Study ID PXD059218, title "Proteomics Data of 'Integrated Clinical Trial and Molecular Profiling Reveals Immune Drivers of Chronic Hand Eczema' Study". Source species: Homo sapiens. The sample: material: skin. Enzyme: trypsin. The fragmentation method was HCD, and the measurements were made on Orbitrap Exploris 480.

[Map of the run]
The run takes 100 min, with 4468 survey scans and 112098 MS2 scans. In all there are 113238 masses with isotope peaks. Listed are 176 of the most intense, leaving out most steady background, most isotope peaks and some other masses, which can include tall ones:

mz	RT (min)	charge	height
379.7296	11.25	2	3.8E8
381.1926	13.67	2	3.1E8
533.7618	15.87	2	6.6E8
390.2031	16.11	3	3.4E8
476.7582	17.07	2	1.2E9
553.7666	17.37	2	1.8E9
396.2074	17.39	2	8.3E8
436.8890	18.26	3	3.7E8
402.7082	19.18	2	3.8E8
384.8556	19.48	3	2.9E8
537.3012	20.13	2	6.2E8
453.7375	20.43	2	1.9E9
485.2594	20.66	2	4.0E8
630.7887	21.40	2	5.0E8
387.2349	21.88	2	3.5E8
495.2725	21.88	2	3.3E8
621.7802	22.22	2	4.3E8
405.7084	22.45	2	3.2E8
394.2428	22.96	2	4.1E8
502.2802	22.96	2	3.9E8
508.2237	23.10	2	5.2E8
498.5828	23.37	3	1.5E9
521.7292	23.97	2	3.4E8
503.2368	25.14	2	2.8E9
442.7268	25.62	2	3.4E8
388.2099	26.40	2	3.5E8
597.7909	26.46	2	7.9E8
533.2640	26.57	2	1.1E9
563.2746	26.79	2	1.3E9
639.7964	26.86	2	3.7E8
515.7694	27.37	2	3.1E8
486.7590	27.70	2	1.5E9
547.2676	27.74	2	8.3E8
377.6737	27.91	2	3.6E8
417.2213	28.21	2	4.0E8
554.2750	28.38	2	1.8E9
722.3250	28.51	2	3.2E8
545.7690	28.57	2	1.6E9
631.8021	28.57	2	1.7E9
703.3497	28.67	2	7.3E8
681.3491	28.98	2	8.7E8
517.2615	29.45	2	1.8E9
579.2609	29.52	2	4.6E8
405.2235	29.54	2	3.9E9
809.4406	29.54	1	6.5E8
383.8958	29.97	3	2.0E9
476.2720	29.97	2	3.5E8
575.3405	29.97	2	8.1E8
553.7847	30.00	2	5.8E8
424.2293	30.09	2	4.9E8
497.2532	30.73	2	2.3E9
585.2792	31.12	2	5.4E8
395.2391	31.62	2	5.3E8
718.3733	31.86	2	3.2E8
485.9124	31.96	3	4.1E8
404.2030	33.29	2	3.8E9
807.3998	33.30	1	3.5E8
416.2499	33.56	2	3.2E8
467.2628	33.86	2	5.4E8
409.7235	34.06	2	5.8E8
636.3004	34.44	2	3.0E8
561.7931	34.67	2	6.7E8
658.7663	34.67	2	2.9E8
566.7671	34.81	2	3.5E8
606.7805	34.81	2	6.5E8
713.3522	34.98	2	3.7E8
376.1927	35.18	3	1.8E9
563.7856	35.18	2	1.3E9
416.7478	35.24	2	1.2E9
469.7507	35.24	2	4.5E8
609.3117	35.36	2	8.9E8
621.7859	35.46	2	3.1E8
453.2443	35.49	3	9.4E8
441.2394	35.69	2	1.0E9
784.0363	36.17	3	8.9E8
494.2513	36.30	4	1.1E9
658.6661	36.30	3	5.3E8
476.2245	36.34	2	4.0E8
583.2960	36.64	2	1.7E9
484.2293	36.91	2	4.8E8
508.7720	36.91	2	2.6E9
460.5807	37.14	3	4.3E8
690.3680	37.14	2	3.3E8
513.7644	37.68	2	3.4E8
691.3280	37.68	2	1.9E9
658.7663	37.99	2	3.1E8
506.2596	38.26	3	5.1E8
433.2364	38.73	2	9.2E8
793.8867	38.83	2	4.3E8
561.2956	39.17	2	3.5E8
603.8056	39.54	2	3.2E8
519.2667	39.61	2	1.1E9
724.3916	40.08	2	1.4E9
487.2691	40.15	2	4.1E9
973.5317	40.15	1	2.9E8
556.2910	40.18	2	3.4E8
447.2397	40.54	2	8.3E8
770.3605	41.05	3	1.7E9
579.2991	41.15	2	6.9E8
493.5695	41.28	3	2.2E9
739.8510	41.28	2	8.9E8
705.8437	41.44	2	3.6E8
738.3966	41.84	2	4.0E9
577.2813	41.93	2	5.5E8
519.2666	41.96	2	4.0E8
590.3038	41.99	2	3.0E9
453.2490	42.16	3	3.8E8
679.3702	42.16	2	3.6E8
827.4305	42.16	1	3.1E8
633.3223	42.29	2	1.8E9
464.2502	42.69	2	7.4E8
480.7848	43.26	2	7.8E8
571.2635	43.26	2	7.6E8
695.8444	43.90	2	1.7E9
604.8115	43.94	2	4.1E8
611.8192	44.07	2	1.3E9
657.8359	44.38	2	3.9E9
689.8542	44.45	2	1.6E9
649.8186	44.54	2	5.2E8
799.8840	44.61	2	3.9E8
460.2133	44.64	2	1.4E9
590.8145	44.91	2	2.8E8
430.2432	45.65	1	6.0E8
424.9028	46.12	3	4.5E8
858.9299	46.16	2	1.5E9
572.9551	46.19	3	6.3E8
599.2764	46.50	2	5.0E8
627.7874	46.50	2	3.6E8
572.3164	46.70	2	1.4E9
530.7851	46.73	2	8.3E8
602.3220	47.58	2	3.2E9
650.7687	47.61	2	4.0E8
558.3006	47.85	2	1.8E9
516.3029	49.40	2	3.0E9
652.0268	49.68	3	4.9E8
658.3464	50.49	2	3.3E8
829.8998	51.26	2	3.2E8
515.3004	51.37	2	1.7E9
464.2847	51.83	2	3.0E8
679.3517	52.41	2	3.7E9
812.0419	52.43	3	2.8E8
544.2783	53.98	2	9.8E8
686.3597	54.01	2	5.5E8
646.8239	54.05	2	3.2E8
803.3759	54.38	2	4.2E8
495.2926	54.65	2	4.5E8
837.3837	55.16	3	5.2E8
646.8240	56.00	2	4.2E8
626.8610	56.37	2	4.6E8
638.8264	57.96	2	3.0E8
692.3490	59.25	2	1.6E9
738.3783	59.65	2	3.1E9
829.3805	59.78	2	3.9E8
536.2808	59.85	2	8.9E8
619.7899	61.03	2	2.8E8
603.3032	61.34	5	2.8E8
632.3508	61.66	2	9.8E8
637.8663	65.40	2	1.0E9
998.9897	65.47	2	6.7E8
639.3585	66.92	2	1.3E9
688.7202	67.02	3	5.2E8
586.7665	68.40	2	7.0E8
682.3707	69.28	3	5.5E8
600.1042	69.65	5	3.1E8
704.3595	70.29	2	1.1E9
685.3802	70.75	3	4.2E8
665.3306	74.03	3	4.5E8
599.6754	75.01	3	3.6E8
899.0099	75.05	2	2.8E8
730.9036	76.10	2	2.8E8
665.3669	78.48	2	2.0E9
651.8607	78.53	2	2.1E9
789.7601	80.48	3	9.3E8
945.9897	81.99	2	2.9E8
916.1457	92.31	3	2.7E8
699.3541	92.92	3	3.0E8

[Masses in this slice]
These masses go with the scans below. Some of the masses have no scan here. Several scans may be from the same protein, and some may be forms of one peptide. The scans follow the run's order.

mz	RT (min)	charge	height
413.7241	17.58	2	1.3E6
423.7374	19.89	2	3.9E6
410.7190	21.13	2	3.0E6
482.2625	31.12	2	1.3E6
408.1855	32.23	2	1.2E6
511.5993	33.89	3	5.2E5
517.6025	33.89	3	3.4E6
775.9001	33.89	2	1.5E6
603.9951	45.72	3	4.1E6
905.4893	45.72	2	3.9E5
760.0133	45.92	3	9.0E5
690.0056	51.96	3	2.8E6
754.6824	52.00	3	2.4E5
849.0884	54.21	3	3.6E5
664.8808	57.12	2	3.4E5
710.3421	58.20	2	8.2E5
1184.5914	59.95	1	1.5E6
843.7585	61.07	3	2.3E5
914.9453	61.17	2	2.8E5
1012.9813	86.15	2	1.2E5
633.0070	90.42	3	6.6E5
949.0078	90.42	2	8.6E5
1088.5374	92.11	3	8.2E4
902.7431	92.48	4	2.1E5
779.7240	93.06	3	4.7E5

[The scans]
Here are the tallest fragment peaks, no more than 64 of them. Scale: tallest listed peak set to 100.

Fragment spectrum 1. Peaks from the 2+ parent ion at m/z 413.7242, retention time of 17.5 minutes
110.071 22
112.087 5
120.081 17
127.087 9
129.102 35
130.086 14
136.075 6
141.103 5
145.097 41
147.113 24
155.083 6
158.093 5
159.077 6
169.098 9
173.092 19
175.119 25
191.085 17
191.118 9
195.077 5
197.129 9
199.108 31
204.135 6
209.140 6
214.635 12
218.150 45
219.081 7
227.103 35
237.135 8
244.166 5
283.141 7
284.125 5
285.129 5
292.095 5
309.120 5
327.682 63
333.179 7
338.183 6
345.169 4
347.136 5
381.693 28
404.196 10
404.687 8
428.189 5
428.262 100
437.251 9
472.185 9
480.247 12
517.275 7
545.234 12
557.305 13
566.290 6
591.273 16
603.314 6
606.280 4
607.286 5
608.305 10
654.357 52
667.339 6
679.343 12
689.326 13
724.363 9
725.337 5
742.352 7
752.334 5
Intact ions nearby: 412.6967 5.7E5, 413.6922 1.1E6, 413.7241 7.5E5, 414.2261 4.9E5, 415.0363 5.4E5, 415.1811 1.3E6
Top candidate: TAPEPVGR - 90%
From: Collagen alpha-1(VII) chain (COL7A1, Q02388)
Assigned peaks: 112.087 imm(R-NH3), 145.097 a2, 155.083 b2-H2O, 158.093 y1-NH3, 173.092 b2, 175.119 y1, 214.635 y4++, 327.682 y6++, 428.262 y4, 557.305 y5, 654.357 y6
Likely also present: M[Oxidation]AQFDAK/2 at m/z 413.69, with 147.113 y1, 218.150 y2, 219.081 b2, 333.179 y3, 347.136 b3, 480.247 y4, 608.305 y5, 679.343 y6

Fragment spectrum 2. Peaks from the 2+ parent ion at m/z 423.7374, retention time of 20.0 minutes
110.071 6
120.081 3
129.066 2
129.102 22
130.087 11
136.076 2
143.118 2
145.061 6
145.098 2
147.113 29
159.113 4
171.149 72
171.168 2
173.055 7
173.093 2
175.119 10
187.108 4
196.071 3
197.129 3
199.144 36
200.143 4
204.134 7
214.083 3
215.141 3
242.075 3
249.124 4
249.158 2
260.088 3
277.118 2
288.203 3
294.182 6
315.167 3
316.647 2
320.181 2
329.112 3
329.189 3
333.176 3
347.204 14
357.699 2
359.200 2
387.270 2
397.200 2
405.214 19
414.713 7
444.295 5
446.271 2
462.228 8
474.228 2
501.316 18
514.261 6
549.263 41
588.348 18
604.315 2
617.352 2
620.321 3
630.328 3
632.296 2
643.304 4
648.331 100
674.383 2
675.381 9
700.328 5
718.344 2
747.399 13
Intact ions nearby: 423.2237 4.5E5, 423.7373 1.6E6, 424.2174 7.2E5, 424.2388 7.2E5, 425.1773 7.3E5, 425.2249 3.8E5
Top candidate: VVVSDATR - 99%
From: Collagen alpha-1(VII) chain (COL7A1, Q02388)
Assigned peaks: 145.098 internal AT-CO, 159.113 internal VS-CO, 171.149 a2, 173.093 internal AT, 175.119 y1, 187.108 internal VS, 199.144 b2, 329.189 y3-H2O, 347.204 y3, 462.228 y4, 549.263 y5, 648.331 y6, 747.399 y7
Likely also present: DGSSGGVIR/2 at m/z 424.22, with 173.055 b2, 260.088 b3, 288.203 y2, 387.270 y3, 444.295 y4, 501.316 y5, 588.348 y6, 675.381 y7

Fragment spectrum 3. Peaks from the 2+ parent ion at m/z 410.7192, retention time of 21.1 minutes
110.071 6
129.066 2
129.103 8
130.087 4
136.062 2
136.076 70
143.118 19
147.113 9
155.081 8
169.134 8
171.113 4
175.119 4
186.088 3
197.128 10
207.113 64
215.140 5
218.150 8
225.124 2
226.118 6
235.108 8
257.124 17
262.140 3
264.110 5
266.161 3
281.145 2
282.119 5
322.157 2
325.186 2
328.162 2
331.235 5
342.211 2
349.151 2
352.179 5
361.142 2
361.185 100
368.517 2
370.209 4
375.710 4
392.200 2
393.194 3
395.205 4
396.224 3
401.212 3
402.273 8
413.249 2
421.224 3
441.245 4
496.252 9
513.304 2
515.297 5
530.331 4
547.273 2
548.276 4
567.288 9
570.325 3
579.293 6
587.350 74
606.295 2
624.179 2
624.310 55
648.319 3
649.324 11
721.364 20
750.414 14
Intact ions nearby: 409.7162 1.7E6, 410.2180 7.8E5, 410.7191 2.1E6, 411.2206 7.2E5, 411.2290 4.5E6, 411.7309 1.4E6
Top candidate: VPGATGYR - 99%
From: Collagen alpha-1(VII) chain (COL7A1, Q02388)
Assigned peaks: 129.066 internal GA, 136.076 imm(Y), 155.081 internal PG, 169.134 a2, 175.119 y1, 197.128 b2, 226.118 internal PGA, 325.186 b4, 352.179 y7-H2O++, 361.185 y7++, 395.205 y3, 496.252 y4, 567.288 y5, 606.295 y6-H2O, 624.310 y6, 721.364 y7
Likely also present: AYGQALAK/2 at m/z 411.23, with 147.113 y1, 218.150 y2, 235.108 b2, 331.235 y3, 402.273 y4, 530.331 y5, 587.350 y6, 750.414 y7

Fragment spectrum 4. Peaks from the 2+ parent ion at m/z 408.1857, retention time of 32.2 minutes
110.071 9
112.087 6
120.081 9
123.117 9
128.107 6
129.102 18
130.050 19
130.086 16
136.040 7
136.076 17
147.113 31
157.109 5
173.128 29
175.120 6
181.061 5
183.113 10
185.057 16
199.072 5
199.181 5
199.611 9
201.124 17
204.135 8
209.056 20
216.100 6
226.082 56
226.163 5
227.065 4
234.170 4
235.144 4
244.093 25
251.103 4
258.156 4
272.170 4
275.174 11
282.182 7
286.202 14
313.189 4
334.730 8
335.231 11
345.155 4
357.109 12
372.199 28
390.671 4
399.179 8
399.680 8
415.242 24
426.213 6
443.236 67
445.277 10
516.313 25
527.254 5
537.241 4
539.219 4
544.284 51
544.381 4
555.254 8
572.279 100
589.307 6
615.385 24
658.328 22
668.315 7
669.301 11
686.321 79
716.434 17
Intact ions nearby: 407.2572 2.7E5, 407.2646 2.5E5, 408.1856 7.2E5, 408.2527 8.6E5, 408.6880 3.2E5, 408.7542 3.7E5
Top candidate: ENAEQS[Dehydrated]R - 75% / ENEAQS[Dehydrated]R - 5% / ENAE[Dehydrated]QSR - 5%
From: Antithrombin-III (SERPINC1, P01008), if the peptide is right
Assigned peaks for the first candidate: 112.087 imm(R-NH3), 157.109 y1-H2O, 175.120 y1, 216.100 a2, 226.082 b2-H2O, 227.065 b2-NH3, 244.093 b2, 372.199 y3, 399.179 parent-H2O++, 555.254 y5-NH3, 572.279 y5, 668.315 y6-H2O, 669.301 y6-NH3, 686.321 y6

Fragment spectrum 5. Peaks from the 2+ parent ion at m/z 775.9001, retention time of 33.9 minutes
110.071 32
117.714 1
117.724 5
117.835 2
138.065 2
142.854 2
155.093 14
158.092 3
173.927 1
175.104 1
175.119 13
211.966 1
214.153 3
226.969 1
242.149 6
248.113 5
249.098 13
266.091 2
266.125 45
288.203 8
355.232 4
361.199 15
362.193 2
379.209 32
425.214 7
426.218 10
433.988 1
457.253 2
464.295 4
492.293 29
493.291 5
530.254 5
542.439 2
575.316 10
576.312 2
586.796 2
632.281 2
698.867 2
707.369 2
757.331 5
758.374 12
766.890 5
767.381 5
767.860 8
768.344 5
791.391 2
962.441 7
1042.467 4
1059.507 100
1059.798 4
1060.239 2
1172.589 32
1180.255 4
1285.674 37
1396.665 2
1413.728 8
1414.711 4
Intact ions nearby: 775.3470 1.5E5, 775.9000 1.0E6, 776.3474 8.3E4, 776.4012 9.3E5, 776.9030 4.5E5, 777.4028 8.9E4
Top candidate: HQILPGNTDSAEIR - 99%
From: Collagen alpha-1(VII) chain (COL7A1, Q02388)
Assigned peaks: 110.071 imm(H), 158.092 y1-NH3, 175.119 y1, 214.153 internal QI-CO, 242.149 internal QI, 248.113 b2-H2O, 249.098 b2-NH3, 266.125 b2, 288.203 y2, 355.232 internal QIL, 361.199 b3-H2O, 379.209 b3, 464.295 a4, 492.293 b4, 530.254 y10++, 575.316 y5, 586.796 y11++, 707.369 y13++, 766.890 parent-H2O++, 767.381 parent-NH3++, 791.391 y7, 1059.507 y10, 1172.589 y11, 1285.674 y12, 1413.728 y13

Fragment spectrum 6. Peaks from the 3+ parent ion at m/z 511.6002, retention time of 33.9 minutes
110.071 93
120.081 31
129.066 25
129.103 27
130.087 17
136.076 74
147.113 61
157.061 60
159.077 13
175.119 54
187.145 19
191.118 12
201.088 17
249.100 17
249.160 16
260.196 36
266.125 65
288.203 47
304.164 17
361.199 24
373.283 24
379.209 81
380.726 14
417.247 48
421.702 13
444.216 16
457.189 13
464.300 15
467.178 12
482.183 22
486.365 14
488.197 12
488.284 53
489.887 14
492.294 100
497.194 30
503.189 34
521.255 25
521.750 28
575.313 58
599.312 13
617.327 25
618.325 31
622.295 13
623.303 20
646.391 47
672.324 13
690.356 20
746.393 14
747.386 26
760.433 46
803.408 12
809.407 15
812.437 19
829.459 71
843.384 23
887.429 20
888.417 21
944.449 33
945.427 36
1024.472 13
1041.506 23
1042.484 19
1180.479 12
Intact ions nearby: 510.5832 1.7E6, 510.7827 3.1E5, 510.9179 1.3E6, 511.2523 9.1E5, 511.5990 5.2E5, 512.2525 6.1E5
Top candidate: HQILPGNT[Dehydrated]DSAEIR - 50% / HQILPGNTD[Dehydrated]SAEIR - 40%
From: Collagen alpha-1(VII) chain (COL7A1, Q02388)
Assigned peaks for the first candidate: 110.071 imm(H), 159.077 internal SA, 175.119 y1, 201.088 internal AE, 249.100 b2-NH3, 266.125 b2, 288.203 y2, 361.199 b3-H2O, 379.209 b3, 417.247 y3, 444.216 y8++, 464.300 a4, 488.284 y4, 492.294 b4, 521.255 y10++, 575.313 y5, 623.303 b12++, 672.324 y6-H2O, 887.429 y8, 944.449 y9, 1024.472 y10-NH3, 1041.506 y10

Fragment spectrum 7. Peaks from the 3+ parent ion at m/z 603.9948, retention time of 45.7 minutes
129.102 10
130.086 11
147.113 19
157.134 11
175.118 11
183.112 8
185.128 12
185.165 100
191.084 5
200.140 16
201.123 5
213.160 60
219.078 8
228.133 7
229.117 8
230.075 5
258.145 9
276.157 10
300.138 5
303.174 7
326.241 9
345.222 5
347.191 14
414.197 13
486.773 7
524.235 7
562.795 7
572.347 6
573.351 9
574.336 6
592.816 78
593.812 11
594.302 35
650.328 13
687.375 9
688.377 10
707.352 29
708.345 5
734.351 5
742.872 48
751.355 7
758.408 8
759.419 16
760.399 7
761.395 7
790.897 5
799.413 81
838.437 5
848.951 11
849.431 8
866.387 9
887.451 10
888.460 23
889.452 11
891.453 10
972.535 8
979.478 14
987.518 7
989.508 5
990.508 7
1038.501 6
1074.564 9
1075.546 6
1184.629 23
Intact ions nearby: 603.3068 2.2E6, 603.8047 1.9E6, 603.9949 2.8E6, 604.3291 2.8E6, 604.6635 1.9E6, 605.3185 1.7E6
Top candidate: IVLANDPDADRLAVAEK - 99%
From: Phosphopentomutase (PGM2, Q96G03)
Assigned peaks: 129.102 y1-H2O, 130.086 y1-NH3, 147.113 y1, 157.134 internal LA-CO, 185.128 internal LA, 185.165 a2, 213.160 b2, 230.075 internal ND, 258.145 y2-H2O, 276.157 y2, 326.241 b3, 347.191 y3, 414.197 internal LAND, 486.773 y9++, 592.816 y11++, 650.328 y12++, 707.352 y13++, 734.351 y14-NH3++, 742.872 y14++, 790.897 y15-NH3++, 799.413 y15++, 838.437 b8, 848.951 y16++, 891.453 b9-H2O, 972.535 y9, 1184.629 y11

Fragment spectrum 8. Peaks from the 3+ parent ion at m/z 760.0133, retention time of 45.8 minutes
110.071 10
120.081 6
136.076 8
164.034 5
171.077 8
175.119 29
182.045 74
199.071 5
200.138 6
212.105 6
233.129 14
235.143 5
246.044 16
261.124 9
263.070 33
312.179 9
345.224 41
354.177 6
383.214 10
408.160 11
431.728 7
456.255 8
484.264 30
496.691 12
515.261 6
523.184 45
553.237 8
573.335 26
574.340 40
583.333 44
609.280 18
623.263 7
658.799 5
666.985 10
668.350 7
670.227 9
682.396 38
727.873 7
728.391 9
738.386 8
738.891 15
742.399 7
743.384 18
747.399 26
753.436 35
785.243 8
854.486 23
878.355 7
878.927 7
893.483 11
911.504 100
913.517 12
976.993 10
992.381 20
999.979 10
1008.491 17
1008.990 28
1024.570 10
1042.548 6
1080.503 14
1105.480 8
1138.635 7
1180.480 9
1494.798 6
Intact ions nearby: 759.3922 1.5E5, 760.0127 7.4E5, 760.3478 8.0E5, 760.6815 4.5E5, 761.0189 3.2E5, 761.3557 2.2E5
Top candidate: DM[Oxidation]PYM[Oxidation]DPSGNNLGTAVVTAHR - 99%
From: Collagen alpha-1(VII) chain (COL7A1, Q02388)
Assigned peaks: 110.071 imm(H), 136.076 imm(Y), 175.119 y1, 199.071 b2-CH4SO, 233.129 internal PY-CO, 261.124 internal PY, 263.070 b2, 312.179 y2, 383.214 y3, 408.160 internal M[Oxidation]PY, 456.255 y9++, 484.264 y4, 523.184 b4, 583.333 y5, 670.227 b5, 682.396 y6, 738.386 y15-H2O++, 738.891 y15-NH3++, 747.399 y15++, 753.436 y7, 785.243 b6, 854.486 y8, 893.483 y9-H2O, 911.504 y9, 999.979 y19-NH3++, 1008.491 y19++, 1008.990 y19++ isotope, 1024.570 y10, 1138.635 y11

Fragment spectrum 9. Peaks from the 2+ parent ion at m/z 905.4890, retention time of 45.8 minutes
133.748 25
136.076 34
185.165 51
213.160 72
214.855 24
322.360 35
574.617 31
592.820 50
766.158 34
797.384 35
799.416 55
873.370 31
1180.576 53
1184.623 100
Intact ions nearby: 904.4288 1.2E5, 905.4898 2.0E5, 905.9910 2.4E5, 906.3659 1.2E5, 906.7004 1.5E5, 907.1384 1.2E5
The same neutral mass as scan 7, in a different charge state and at about the same time. Shared peaks include scan 7's b2, y11, y11++ and y15++.
Top candidate: IVLANDPDADRLAVAEK - 60%
From: Phosphopentomutase (PGM2, Q96G03), if the peptide is right
Assigned peaks: 185.165 a2, 213.160 b2, 592.820 y11++, 799.416 y15++, 1180.576 b11, 1184.623 y11

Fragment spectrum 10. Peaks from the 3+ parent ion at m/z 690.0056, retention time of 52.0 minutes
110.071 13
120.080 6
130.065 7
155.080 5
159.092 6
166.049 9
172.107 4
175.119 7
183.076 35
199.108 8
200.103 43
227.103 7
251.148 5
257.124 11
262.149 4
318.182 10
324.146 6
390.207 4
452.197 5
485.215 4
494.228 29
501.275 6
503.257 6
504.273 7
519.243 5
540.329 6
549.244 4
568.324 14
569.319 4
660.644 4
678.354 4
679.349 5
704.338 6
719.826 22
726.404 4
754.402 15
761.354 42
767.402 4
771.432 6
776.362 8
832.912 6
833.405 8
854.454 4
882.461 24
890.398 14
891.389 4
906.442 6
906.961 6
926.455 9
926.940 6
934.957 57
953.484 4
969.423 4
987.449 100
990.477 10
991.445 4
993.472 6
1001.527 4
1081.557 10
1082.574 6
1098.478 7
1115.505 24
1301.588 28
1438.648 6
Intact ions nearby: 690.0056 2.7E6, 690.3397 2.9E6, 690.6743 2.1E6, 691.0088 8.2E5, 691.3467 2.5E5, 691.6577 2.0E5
Top candidate: AQGFLLHWQPEGGQEQSR - 99%
From: Collagen alpha-1(VII) chain (COL7A1, Q02388)
Assigned peaks: 110.071 imm(H), 120.080 imm(F), 159.092 imm(W), 172.107 a2, 175.119 y1, 183.076 b2-NH3, 199.108 internal PE-CO, 200.103 b2, 227.103 internal PE, 251.148 internal LH, 257.124 b3, 262.149 y2, 318.182 internal GFL, 324.146 internal HW, 390.207 y3, 494.228 y9++, 549.244 y10-H2O++, 704.338 y6, 719.826 y12++, 761.354 y7, 776.362 y13++, 832.912 y14++, 890.398 y8, 906.442 y15++, 934.957 y16++, 987.449 y9, 990.477 y17-NH3++, 1081.557 b9, 1098.478 y10-NH3, 1115.505 y10, 1301.588 y11, 1438.648 y12

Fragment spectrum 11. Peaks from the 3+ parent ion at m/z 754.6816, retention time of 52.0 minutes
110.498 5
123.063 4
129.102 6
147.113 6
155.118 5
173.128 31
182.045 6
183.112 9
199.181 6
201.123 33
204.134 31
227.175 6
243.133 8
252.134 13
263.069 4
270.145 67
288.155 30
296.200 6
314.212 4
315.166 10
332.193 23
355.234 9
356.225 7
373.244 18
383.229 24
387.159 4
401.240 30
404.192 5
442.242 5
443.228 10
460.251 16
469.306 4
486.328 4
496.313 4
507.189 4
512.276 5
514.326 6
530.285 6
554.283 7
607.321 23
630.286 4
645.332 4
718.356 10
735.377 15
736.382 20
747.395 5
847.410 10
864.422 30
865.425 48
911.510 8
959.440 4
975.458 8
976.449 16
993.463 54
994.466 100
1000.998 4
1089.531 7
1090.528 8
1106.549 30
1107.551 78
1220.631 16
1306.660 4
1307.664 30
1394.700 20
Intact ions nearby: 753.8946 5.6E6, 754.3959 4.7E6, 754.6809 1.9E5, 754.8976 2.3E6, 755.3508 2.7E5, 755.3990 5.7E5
Top candidate: DM[Oxidation]PYMDPSGNNLGTAVVTAHR - 30% / DMPYM[Oxidation]DPSGNNLGTAVVTAHR - 30%
From: Collagen alpha-1(VII) chain (COL7A1, Q02388), if the peptide is right
Assigned peaks for the first candidate: 263.069 b2, 747.395 y15++, 911.510 y9
Likely also present: ISSLLEEQFQQGK/2 at m/z 753.89, with 147.113 y1, 201.123 b2, 204.134 y2, 288.155 b3, 332.193 y3, 401.240 b4, 460.251 y4, 514.326 b5, 607.321 y5, 735.377 y6, 864.422 y7, 993.463 y8, 1106.549 y9, 1306.660 y11

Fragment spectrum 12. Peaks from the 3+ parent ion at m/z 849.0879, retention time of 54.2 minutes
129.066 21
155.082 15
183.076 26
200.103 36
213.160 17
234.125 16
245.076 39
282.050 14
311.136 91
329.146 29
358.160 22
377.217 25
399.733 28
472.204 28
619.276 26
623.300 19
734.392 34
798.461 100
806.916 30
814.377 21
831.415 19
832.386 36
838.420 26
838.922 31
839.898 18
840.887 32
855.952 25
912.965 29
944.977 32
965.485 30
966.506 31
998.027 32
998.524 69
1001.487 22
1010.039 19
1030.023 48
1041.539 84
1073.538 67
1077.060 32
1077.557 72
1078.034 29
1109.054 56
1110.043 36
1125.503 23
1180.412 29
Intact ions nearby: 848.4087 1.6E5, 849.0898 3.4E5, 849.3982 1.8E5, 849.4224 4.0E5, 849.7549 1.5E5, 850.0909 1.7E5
Top candidate: EAQASGLNVVM[Oxidation]LGM[Oxidation]AGADPEQLRR - 90%
From: Collagen alpha-1(VII) chain (COL7A1, Q02388)
Assigned peaks: 183.076 b2-H2O, 200.103 internal AGA, 311.136 b3-H2O, 329.146 b3, 399.733 y6++, 798.461 y6, 838.420 y15++, 838.922 y15++ isotope, 944.977 y17++, 966.506 y8-H2O, 998.027 y19-CH4SO++, 998.524 y19-CH4SO++ isotope, 1030.023 y19++, 1041.539 y9, 1073.538 y20++, 1077.060 y21-CH4SO++, 1077.557 y21-CH4SO++ isotope, 1109.054 y21++

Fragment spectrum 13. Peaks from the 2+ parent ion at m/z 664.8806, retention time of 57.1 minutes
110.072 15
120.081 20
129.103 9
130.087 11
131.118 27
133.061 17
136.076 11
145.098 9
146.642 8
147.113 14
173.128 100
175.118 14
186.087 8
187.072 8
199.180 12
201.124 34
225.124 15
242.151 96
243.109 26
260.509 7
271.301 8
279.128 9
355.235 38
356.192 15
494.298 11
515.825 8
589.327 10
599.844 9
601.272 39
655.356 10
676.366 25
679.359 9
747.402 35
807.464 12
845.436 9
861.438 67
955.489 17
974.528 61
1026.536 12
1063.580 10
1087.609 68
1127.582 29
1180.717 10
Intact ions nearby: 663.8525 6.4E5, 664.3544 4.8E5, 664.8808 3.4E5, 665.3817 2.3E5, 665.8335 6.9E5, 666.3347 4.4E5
Top candidate: LQILNASSDVLR - 99%
From: Collagen alpha-1(VII) chain (COL7A1, Q02388)
Assigned peaks: 175.118 y1, 186.087 internal NA, 225.124 b2-NH3, 242.151 b2, 355.235 b3, 589.327 y5, 676.366 y6, 747.402 y7, 861.438 y8, 974.528 y9, 1087.609 y10

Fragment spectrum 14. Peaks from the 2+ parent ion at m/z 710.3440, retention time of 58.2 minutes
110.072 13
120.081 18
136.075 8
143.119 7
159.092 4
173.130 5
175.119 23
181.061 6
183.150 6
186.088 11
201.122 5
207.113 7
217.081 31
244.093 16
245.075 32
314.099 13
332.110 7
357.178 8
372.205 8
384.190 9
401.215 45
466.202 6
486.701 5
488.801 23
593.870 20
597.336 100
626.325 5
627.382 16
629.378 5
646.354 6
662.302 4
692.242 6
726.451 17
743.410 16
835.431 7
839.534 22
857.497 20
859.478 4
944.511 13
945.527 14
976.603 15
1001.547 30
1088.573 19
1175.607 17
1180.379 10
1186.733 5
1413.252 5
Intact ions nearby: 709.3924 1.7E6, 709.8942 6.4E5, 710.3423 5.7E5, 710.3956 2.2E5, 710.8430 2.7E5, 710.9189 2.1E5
Top candidate: DESSGSFLPVPER - 99%
From: Collagen alpha-1(VII) chain (COL7A1, Q02388)
Assigned peaks: 120.081 imm(F), 175.119 y1, 217.081 a2, 245.075 b2, 314.099 b3-H2O, 332.110 b3, 384.190 y3-NH3, 401.215 y3, 597.336 y5, 857.497 y7, 944.511 y8, 1001.547 y9, 1088.573 y10, 1175.607 y11

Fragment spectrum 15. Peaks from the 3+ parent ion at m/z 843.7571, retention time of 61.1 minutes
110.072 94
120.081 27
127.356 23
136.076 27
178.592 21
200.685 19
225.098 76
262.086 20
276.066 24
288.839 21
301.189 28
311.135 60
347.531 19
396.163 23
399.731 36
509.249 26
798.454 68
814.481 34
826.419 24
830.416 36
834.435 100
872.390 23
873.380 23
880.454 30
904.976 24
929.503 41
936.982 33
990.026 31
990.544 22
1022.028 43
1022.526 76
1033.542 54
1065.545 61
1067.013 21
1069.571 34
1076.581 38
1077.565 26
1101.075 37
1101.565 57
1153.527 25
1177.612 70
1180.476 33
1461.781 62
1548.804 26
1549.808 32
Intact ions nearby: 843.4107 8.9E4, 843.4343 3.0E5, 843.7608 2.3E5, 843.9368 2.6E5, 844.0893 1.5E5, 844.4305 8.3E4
Against scan 12, the neutral mass is about 15.99 Da lighter. Shared peaks include that scan's y6 and y6++. Shifted by that mass, divided by the ion's charge: that scan's y15++ to 830.416, y17++ to 936.982, y19++ to 1022.028, y20++ to 1065.545, y21++ to 1101.075.
Top candidate: EAQASGLNVVM[Oxidation]LGMAGADPEQLRR - 55% / EAQASGLNVVMLGM[Oxidation]AGADPEQLRR - 35%
From: Collagen alpha-1(VII) chain (COL7A1, Q02388)
Assigned peaks for the first candidate: 311.135 b3-H2O, 399.731 y6++, 798.454 y6, 830.416 y15++, 904.976 y17-CH4SO++, 936.982 y17++, 990.026 y19-CH4SO++, 1022.028 y19++, 1022.526 y19++ isotope, 1033.542 y20-CH4SO++, 1065.545 y20++, 1101.075 y21++

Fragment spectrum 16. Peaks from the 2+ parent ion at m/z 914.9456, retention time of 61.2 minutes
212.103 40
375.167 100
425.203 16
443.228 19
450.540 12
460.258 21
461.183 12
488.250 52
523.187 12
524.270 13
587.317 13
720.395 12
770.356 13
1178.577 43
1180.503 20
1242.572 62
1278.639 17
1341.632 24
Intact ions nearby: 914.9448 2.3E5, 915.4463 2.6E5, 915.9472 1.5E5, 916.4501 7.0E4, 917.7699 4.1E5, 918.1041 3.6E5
Top candidate: PNYIVPDYM[Oxidation]PVVYDK - 85% / PNYIVP[Oxidation]DYMPVVYDK - 15%
From: Cytoplasmic dynein 1 heavy chain 1 (DYNC1H1, Q14204)
Assigned peaks for the first candidate: 212.103 b2, 375.167 b3, 425.203 y3, 460.258 a4, 488.250 b4, 523.187 internal PDYM[Oxidation], 524.270 y4, 587.317 b5, 720.395 y6, 1178.577 y10-CH4SO, 1242.572 y10, 1341.632 y11

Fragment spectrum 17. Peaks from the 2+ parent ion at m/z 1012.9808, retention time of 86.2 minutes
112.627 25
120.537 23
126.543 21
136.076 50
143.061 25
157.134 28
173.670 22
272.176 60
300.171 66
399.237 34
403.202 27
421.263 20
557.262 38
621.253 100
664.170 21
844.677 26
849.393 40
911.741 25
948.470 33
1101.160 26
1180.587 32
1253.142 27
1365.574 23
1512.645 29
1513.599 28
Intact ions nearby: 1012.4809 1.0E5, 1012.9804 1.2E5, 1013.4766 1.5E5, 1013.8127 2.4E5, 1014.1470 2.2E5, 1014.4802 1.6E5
Top candidate: WLVLFC[Carbamidomethyl]DEINLPDM[Oxidation]DK picked at isotope +1 - 75% / WLVLFC[Carbamidomethyl]DEINLP[Oxidation]DMDK picked at isotope +1 - 15%
From: Cytoplasmic dynein 1 heavy chain 1 (DYNC1H1, Q14204)
Assigned peaks for the first candidate: 272.176 a2, 300.171 b2, 399.237 b3, 621.253 y5, 1365.574 y11, 1512.645 y12

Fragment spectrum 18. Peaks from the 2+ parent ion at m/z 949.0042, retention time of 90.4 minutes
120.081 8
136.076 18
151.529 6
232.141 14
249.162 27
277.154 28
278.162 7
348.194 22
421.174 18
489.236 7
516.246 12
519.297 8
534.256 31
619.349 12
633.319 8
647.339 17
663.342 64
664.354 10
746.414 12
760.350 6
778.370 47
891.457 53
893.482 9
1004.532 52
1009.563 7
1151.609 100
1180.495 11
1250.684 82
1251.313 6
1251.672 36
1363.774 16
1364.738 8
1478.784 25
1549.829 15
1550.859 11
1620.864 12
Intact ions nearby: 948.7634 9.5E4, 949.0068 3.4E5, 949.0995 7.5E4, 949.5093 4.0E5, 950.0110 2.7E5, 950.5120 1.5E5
Top candidate: LYAADIVFLLDGSSSIGR - 99%
From: Collagen alpha-1(VII) chain (COL7A1, Q02388)
Assigned peaks: 120.081 imm(F), 136.076 imm(Y), 232.141 y2, 249.162 a2, 277.154 b2, 348.194 b3, 421.174 internal YAAD, 516.246 b5-H2O, 519.297 y5, 534.256 b5, 619.349 a6, 647.339 b6, 663.342 y7, 746.414 b7, 760.350 y8-H2O, 778.370 y8, 891.457 y9, 893.482 b8, 1004.532 y10, 1151.609 y11, 1250.684 y12, 1363.774 y13, 1478.784 y14, 1549.829 y15, 1620.864 y16

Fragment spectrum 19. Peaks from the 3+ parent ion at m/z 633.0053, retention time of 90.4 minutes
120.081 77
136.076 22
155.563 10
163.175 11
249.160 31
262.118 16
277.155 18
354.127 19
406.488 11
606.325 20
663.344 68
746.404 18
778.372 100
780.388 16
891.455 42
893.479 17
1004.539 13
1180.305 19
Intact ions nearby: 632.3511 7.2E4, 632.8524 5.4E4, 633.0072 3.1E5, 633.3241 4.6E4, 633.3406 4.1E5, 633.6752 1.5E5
The same neutral mass as scan 18, in a different charge state and at about the same time. Shared peaks include that scan's b2, b7, b8, y7, y8, y9 and y10.
Top candidate: LYAADIVFLLDGSSSIGR - 90%
From: Collagen alpha-1(VII) chain (COL7A1, Q02388)
Assigned peaks: 120.081 imm(F), 136.076 imm(Y), 249.160 a2, 277.155 b2, 606.325 y6, 663.344 y7, 746.404 b7, 778.372 y8, 891.455 y9, 893.479 b8, 1004.539 y10

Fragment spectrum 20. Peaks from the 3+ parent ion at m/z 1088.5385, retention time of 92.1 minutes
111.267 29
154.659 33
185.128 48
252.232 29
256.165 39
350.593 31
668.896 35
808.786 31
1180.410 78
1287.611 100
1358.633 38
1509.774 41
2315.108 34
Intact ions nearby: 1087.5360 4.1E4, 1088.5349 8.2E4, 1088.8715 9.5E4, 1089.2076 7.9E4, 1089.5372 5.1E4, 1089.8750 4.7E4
Top candidate: ALALGASTVM[Oxidation]MGSLLAATTEAPGEYFFSDGIR - 30% / ALALGASTVMM[Oxidation]GSLLAATTEAPGEYFFSDGIR - 30%
From: Inosine-5'-monophosphate dehydrogenase 2 (IMPDH2, P12268), if the peptide is right
Assigned peaks for the first candidate: 185.128 b2, 256.165 b3, 1287.611 y11, 1358.633 y12, 2315.108 y22-H2O

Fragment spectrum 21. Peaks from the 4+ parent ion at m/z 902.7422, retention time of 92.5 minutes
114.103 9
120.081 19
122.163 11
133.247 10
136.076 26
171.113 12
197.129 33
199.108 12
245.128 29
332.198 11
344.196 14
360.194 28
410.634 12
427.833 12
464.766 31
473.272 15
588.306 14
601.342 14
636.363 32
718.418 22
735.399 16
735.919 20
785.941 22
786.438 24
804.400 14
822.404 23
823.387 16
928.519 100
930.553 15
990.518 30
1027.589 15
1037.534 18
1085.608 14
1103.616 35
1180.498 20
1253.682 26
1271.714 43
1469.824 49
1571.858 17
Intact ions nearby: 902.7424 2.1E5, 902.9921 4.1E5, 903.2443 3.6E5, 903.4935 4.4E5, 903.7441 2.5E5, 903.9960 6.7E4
Top candidate: LAATTFISQGIPVYLFSDITPTPFVPFTVSHLK - 90%
From: Phosphopentomutase (PGM2, Q96G03)
Assigned peaks: 120.081 imm(F), 136.076 imm(Y), 171.113 internal GI, 197.129 internal PV, 199.108 internal TP, 245.128 internal PF, 344.196 internal PFV, 360.194 internal PVY, 464.766 y8++, 636.363 y11++, 718.418 b7, 735.399 y13++, 785.941 y14++, 786.438 y14++ isotope, 928.519 y8, 990.518 b10, 1027.589 y9, 1085.608 b11-H2O, 1103.616 b11, 1253.682 y11-H2O, 1271.714 y11, 1469.824 y13

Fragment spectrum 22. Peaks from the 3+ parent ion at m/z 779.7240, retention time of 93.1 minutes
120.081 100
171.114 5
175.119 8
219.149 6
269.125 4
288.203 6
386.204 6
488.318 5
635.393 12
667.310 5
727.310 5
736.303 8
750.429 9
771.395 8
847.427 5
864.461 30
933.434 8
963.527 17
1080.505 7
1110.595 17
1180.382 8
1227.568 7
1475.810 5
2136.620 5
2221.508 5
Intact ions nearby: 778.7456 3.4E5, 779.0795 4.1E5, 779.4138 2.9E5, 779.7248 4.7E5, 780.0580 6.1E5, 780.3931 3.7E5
Top candidate: VASQPTSDFFFFVNDFSILR - 99%
From: Collagen alpha-1(VII) chain (COL7A1, Q02388)
Assigned peaks: 120.081 imm(F), 171.114 b2, 175.119 y1, 288.203 y2, 386.204 b4, 488.318 y4, 635.393 y5, 750.429 y6, 847.427 y7-NH3, 864.461 y7, 933.434 b9, 963.527 y8, 1080.505 b10, 1110.595 y9, 1227.568 b11

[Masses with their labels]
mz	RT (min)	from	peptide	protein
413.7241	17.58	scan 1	TAPEPVGR	COL7A1
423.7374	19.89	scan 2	VVVSDATR	COL7A1
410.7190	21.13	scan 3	VPGATGYR	COL7A1
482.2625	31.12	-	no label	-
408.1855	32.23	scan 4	ENAEQS[Dehydrated]R (uncertain)	SERPINC1, if the peptide is right
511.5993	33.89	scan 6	HQILPGNT[Dehydrated]DSAEIR (site uncertain)	COL7A1
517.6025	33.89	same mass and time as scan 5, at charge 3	HQILPGNTDSAEIR	COL7A1
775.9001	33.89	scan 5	HQILPGNTDSAEIR	COL7A1
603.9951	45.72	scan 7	IVLANDPDADRLAVAEK	PGM2
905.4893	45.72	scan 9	IVLANDPDADRLAVAEK (uncertain)	PGM2, if the peptide is right
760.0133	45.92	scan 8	DM[Oxidation]PYM[Oxidation]DPSGNNLGTAVVTAHR	COL7A1
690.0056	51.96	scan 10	AQGFLLHWQPEGGQEQSR	COL7A1
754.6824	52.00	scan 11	DM[Oxidation]PYMDPSGNNLGTAVVTAHR (only a guess)	COL7A1, if the peptide is right
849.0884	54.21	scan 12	EAQASGLNVVM[Oxidation]LGM[Oxidation]AGADPEQLRR	COL7A1
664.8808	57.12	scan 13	LQILNASSDVLR	COL7A1
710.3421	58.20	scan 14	DESSGSFLPVPER	COL7A1
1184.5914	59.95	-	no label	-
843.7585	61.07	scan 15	EAQASGLNVVM[Oxidation]LGMAGADPEQLRR (site uncertain)	COL7A1
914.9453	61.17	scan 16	PNYIVPDYM[Oxidation]PVVYDK (site uncertain)	DYNC1H1
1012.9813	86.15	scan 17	WLVLFC[Carbamidomethyl]DEINLPDM[Oxidation]DK picked at isotope +1 (site uncertain)	DYNC1H1
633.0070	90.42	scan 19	LYAADIVFLLDGSSSIGR	COL7A1
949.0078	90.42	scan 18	LYAADIVFLLDGSSSIGR	COL7A1
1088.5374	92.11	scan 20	ALALGASTVM[Oxidation]MGSLLAATTEAPGEYFFSDGIR (only a guess)	IMPDH2, if the peptide is right
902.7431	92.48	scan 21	LAATTFISQGIPVYLFSDITPTPFVPFTVSHLK	PGM2
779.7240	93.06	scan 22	VASQPTSDFFFFVNDFSILR	COL7A1

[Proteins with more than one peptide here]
- Scans 1, 2, 3, 5, 6, 8, 10, 12, 13, 14, 15, 18, 19 and 22: 11 peptides of Collagen alpha-1(VII) chain (COL7A1, Q02388). These scans cover residues 34-51, 186-205, 350-357, 606-613, 771-778, 782-793, 819-832, 893-910, 1123-1143, 1179-1202 and 1964-1976 of its 2944 residues. Scan 11 may belong here too.
- Scans 7 and 21: 2 peptides of Phosphopentomutase (PGM2, Q96G03). These scans cover residues 123-155 and 317-333 of its 612 residues. Scan 9 may belong here too.
- Scans 16 and 17: 2 peptides of Cytoplasmic dynein 1 heavy chain 1 (DYNC1H1, Q14204). These scans cover residues 2658-2673 and 3118-3132 of its 4646 residues.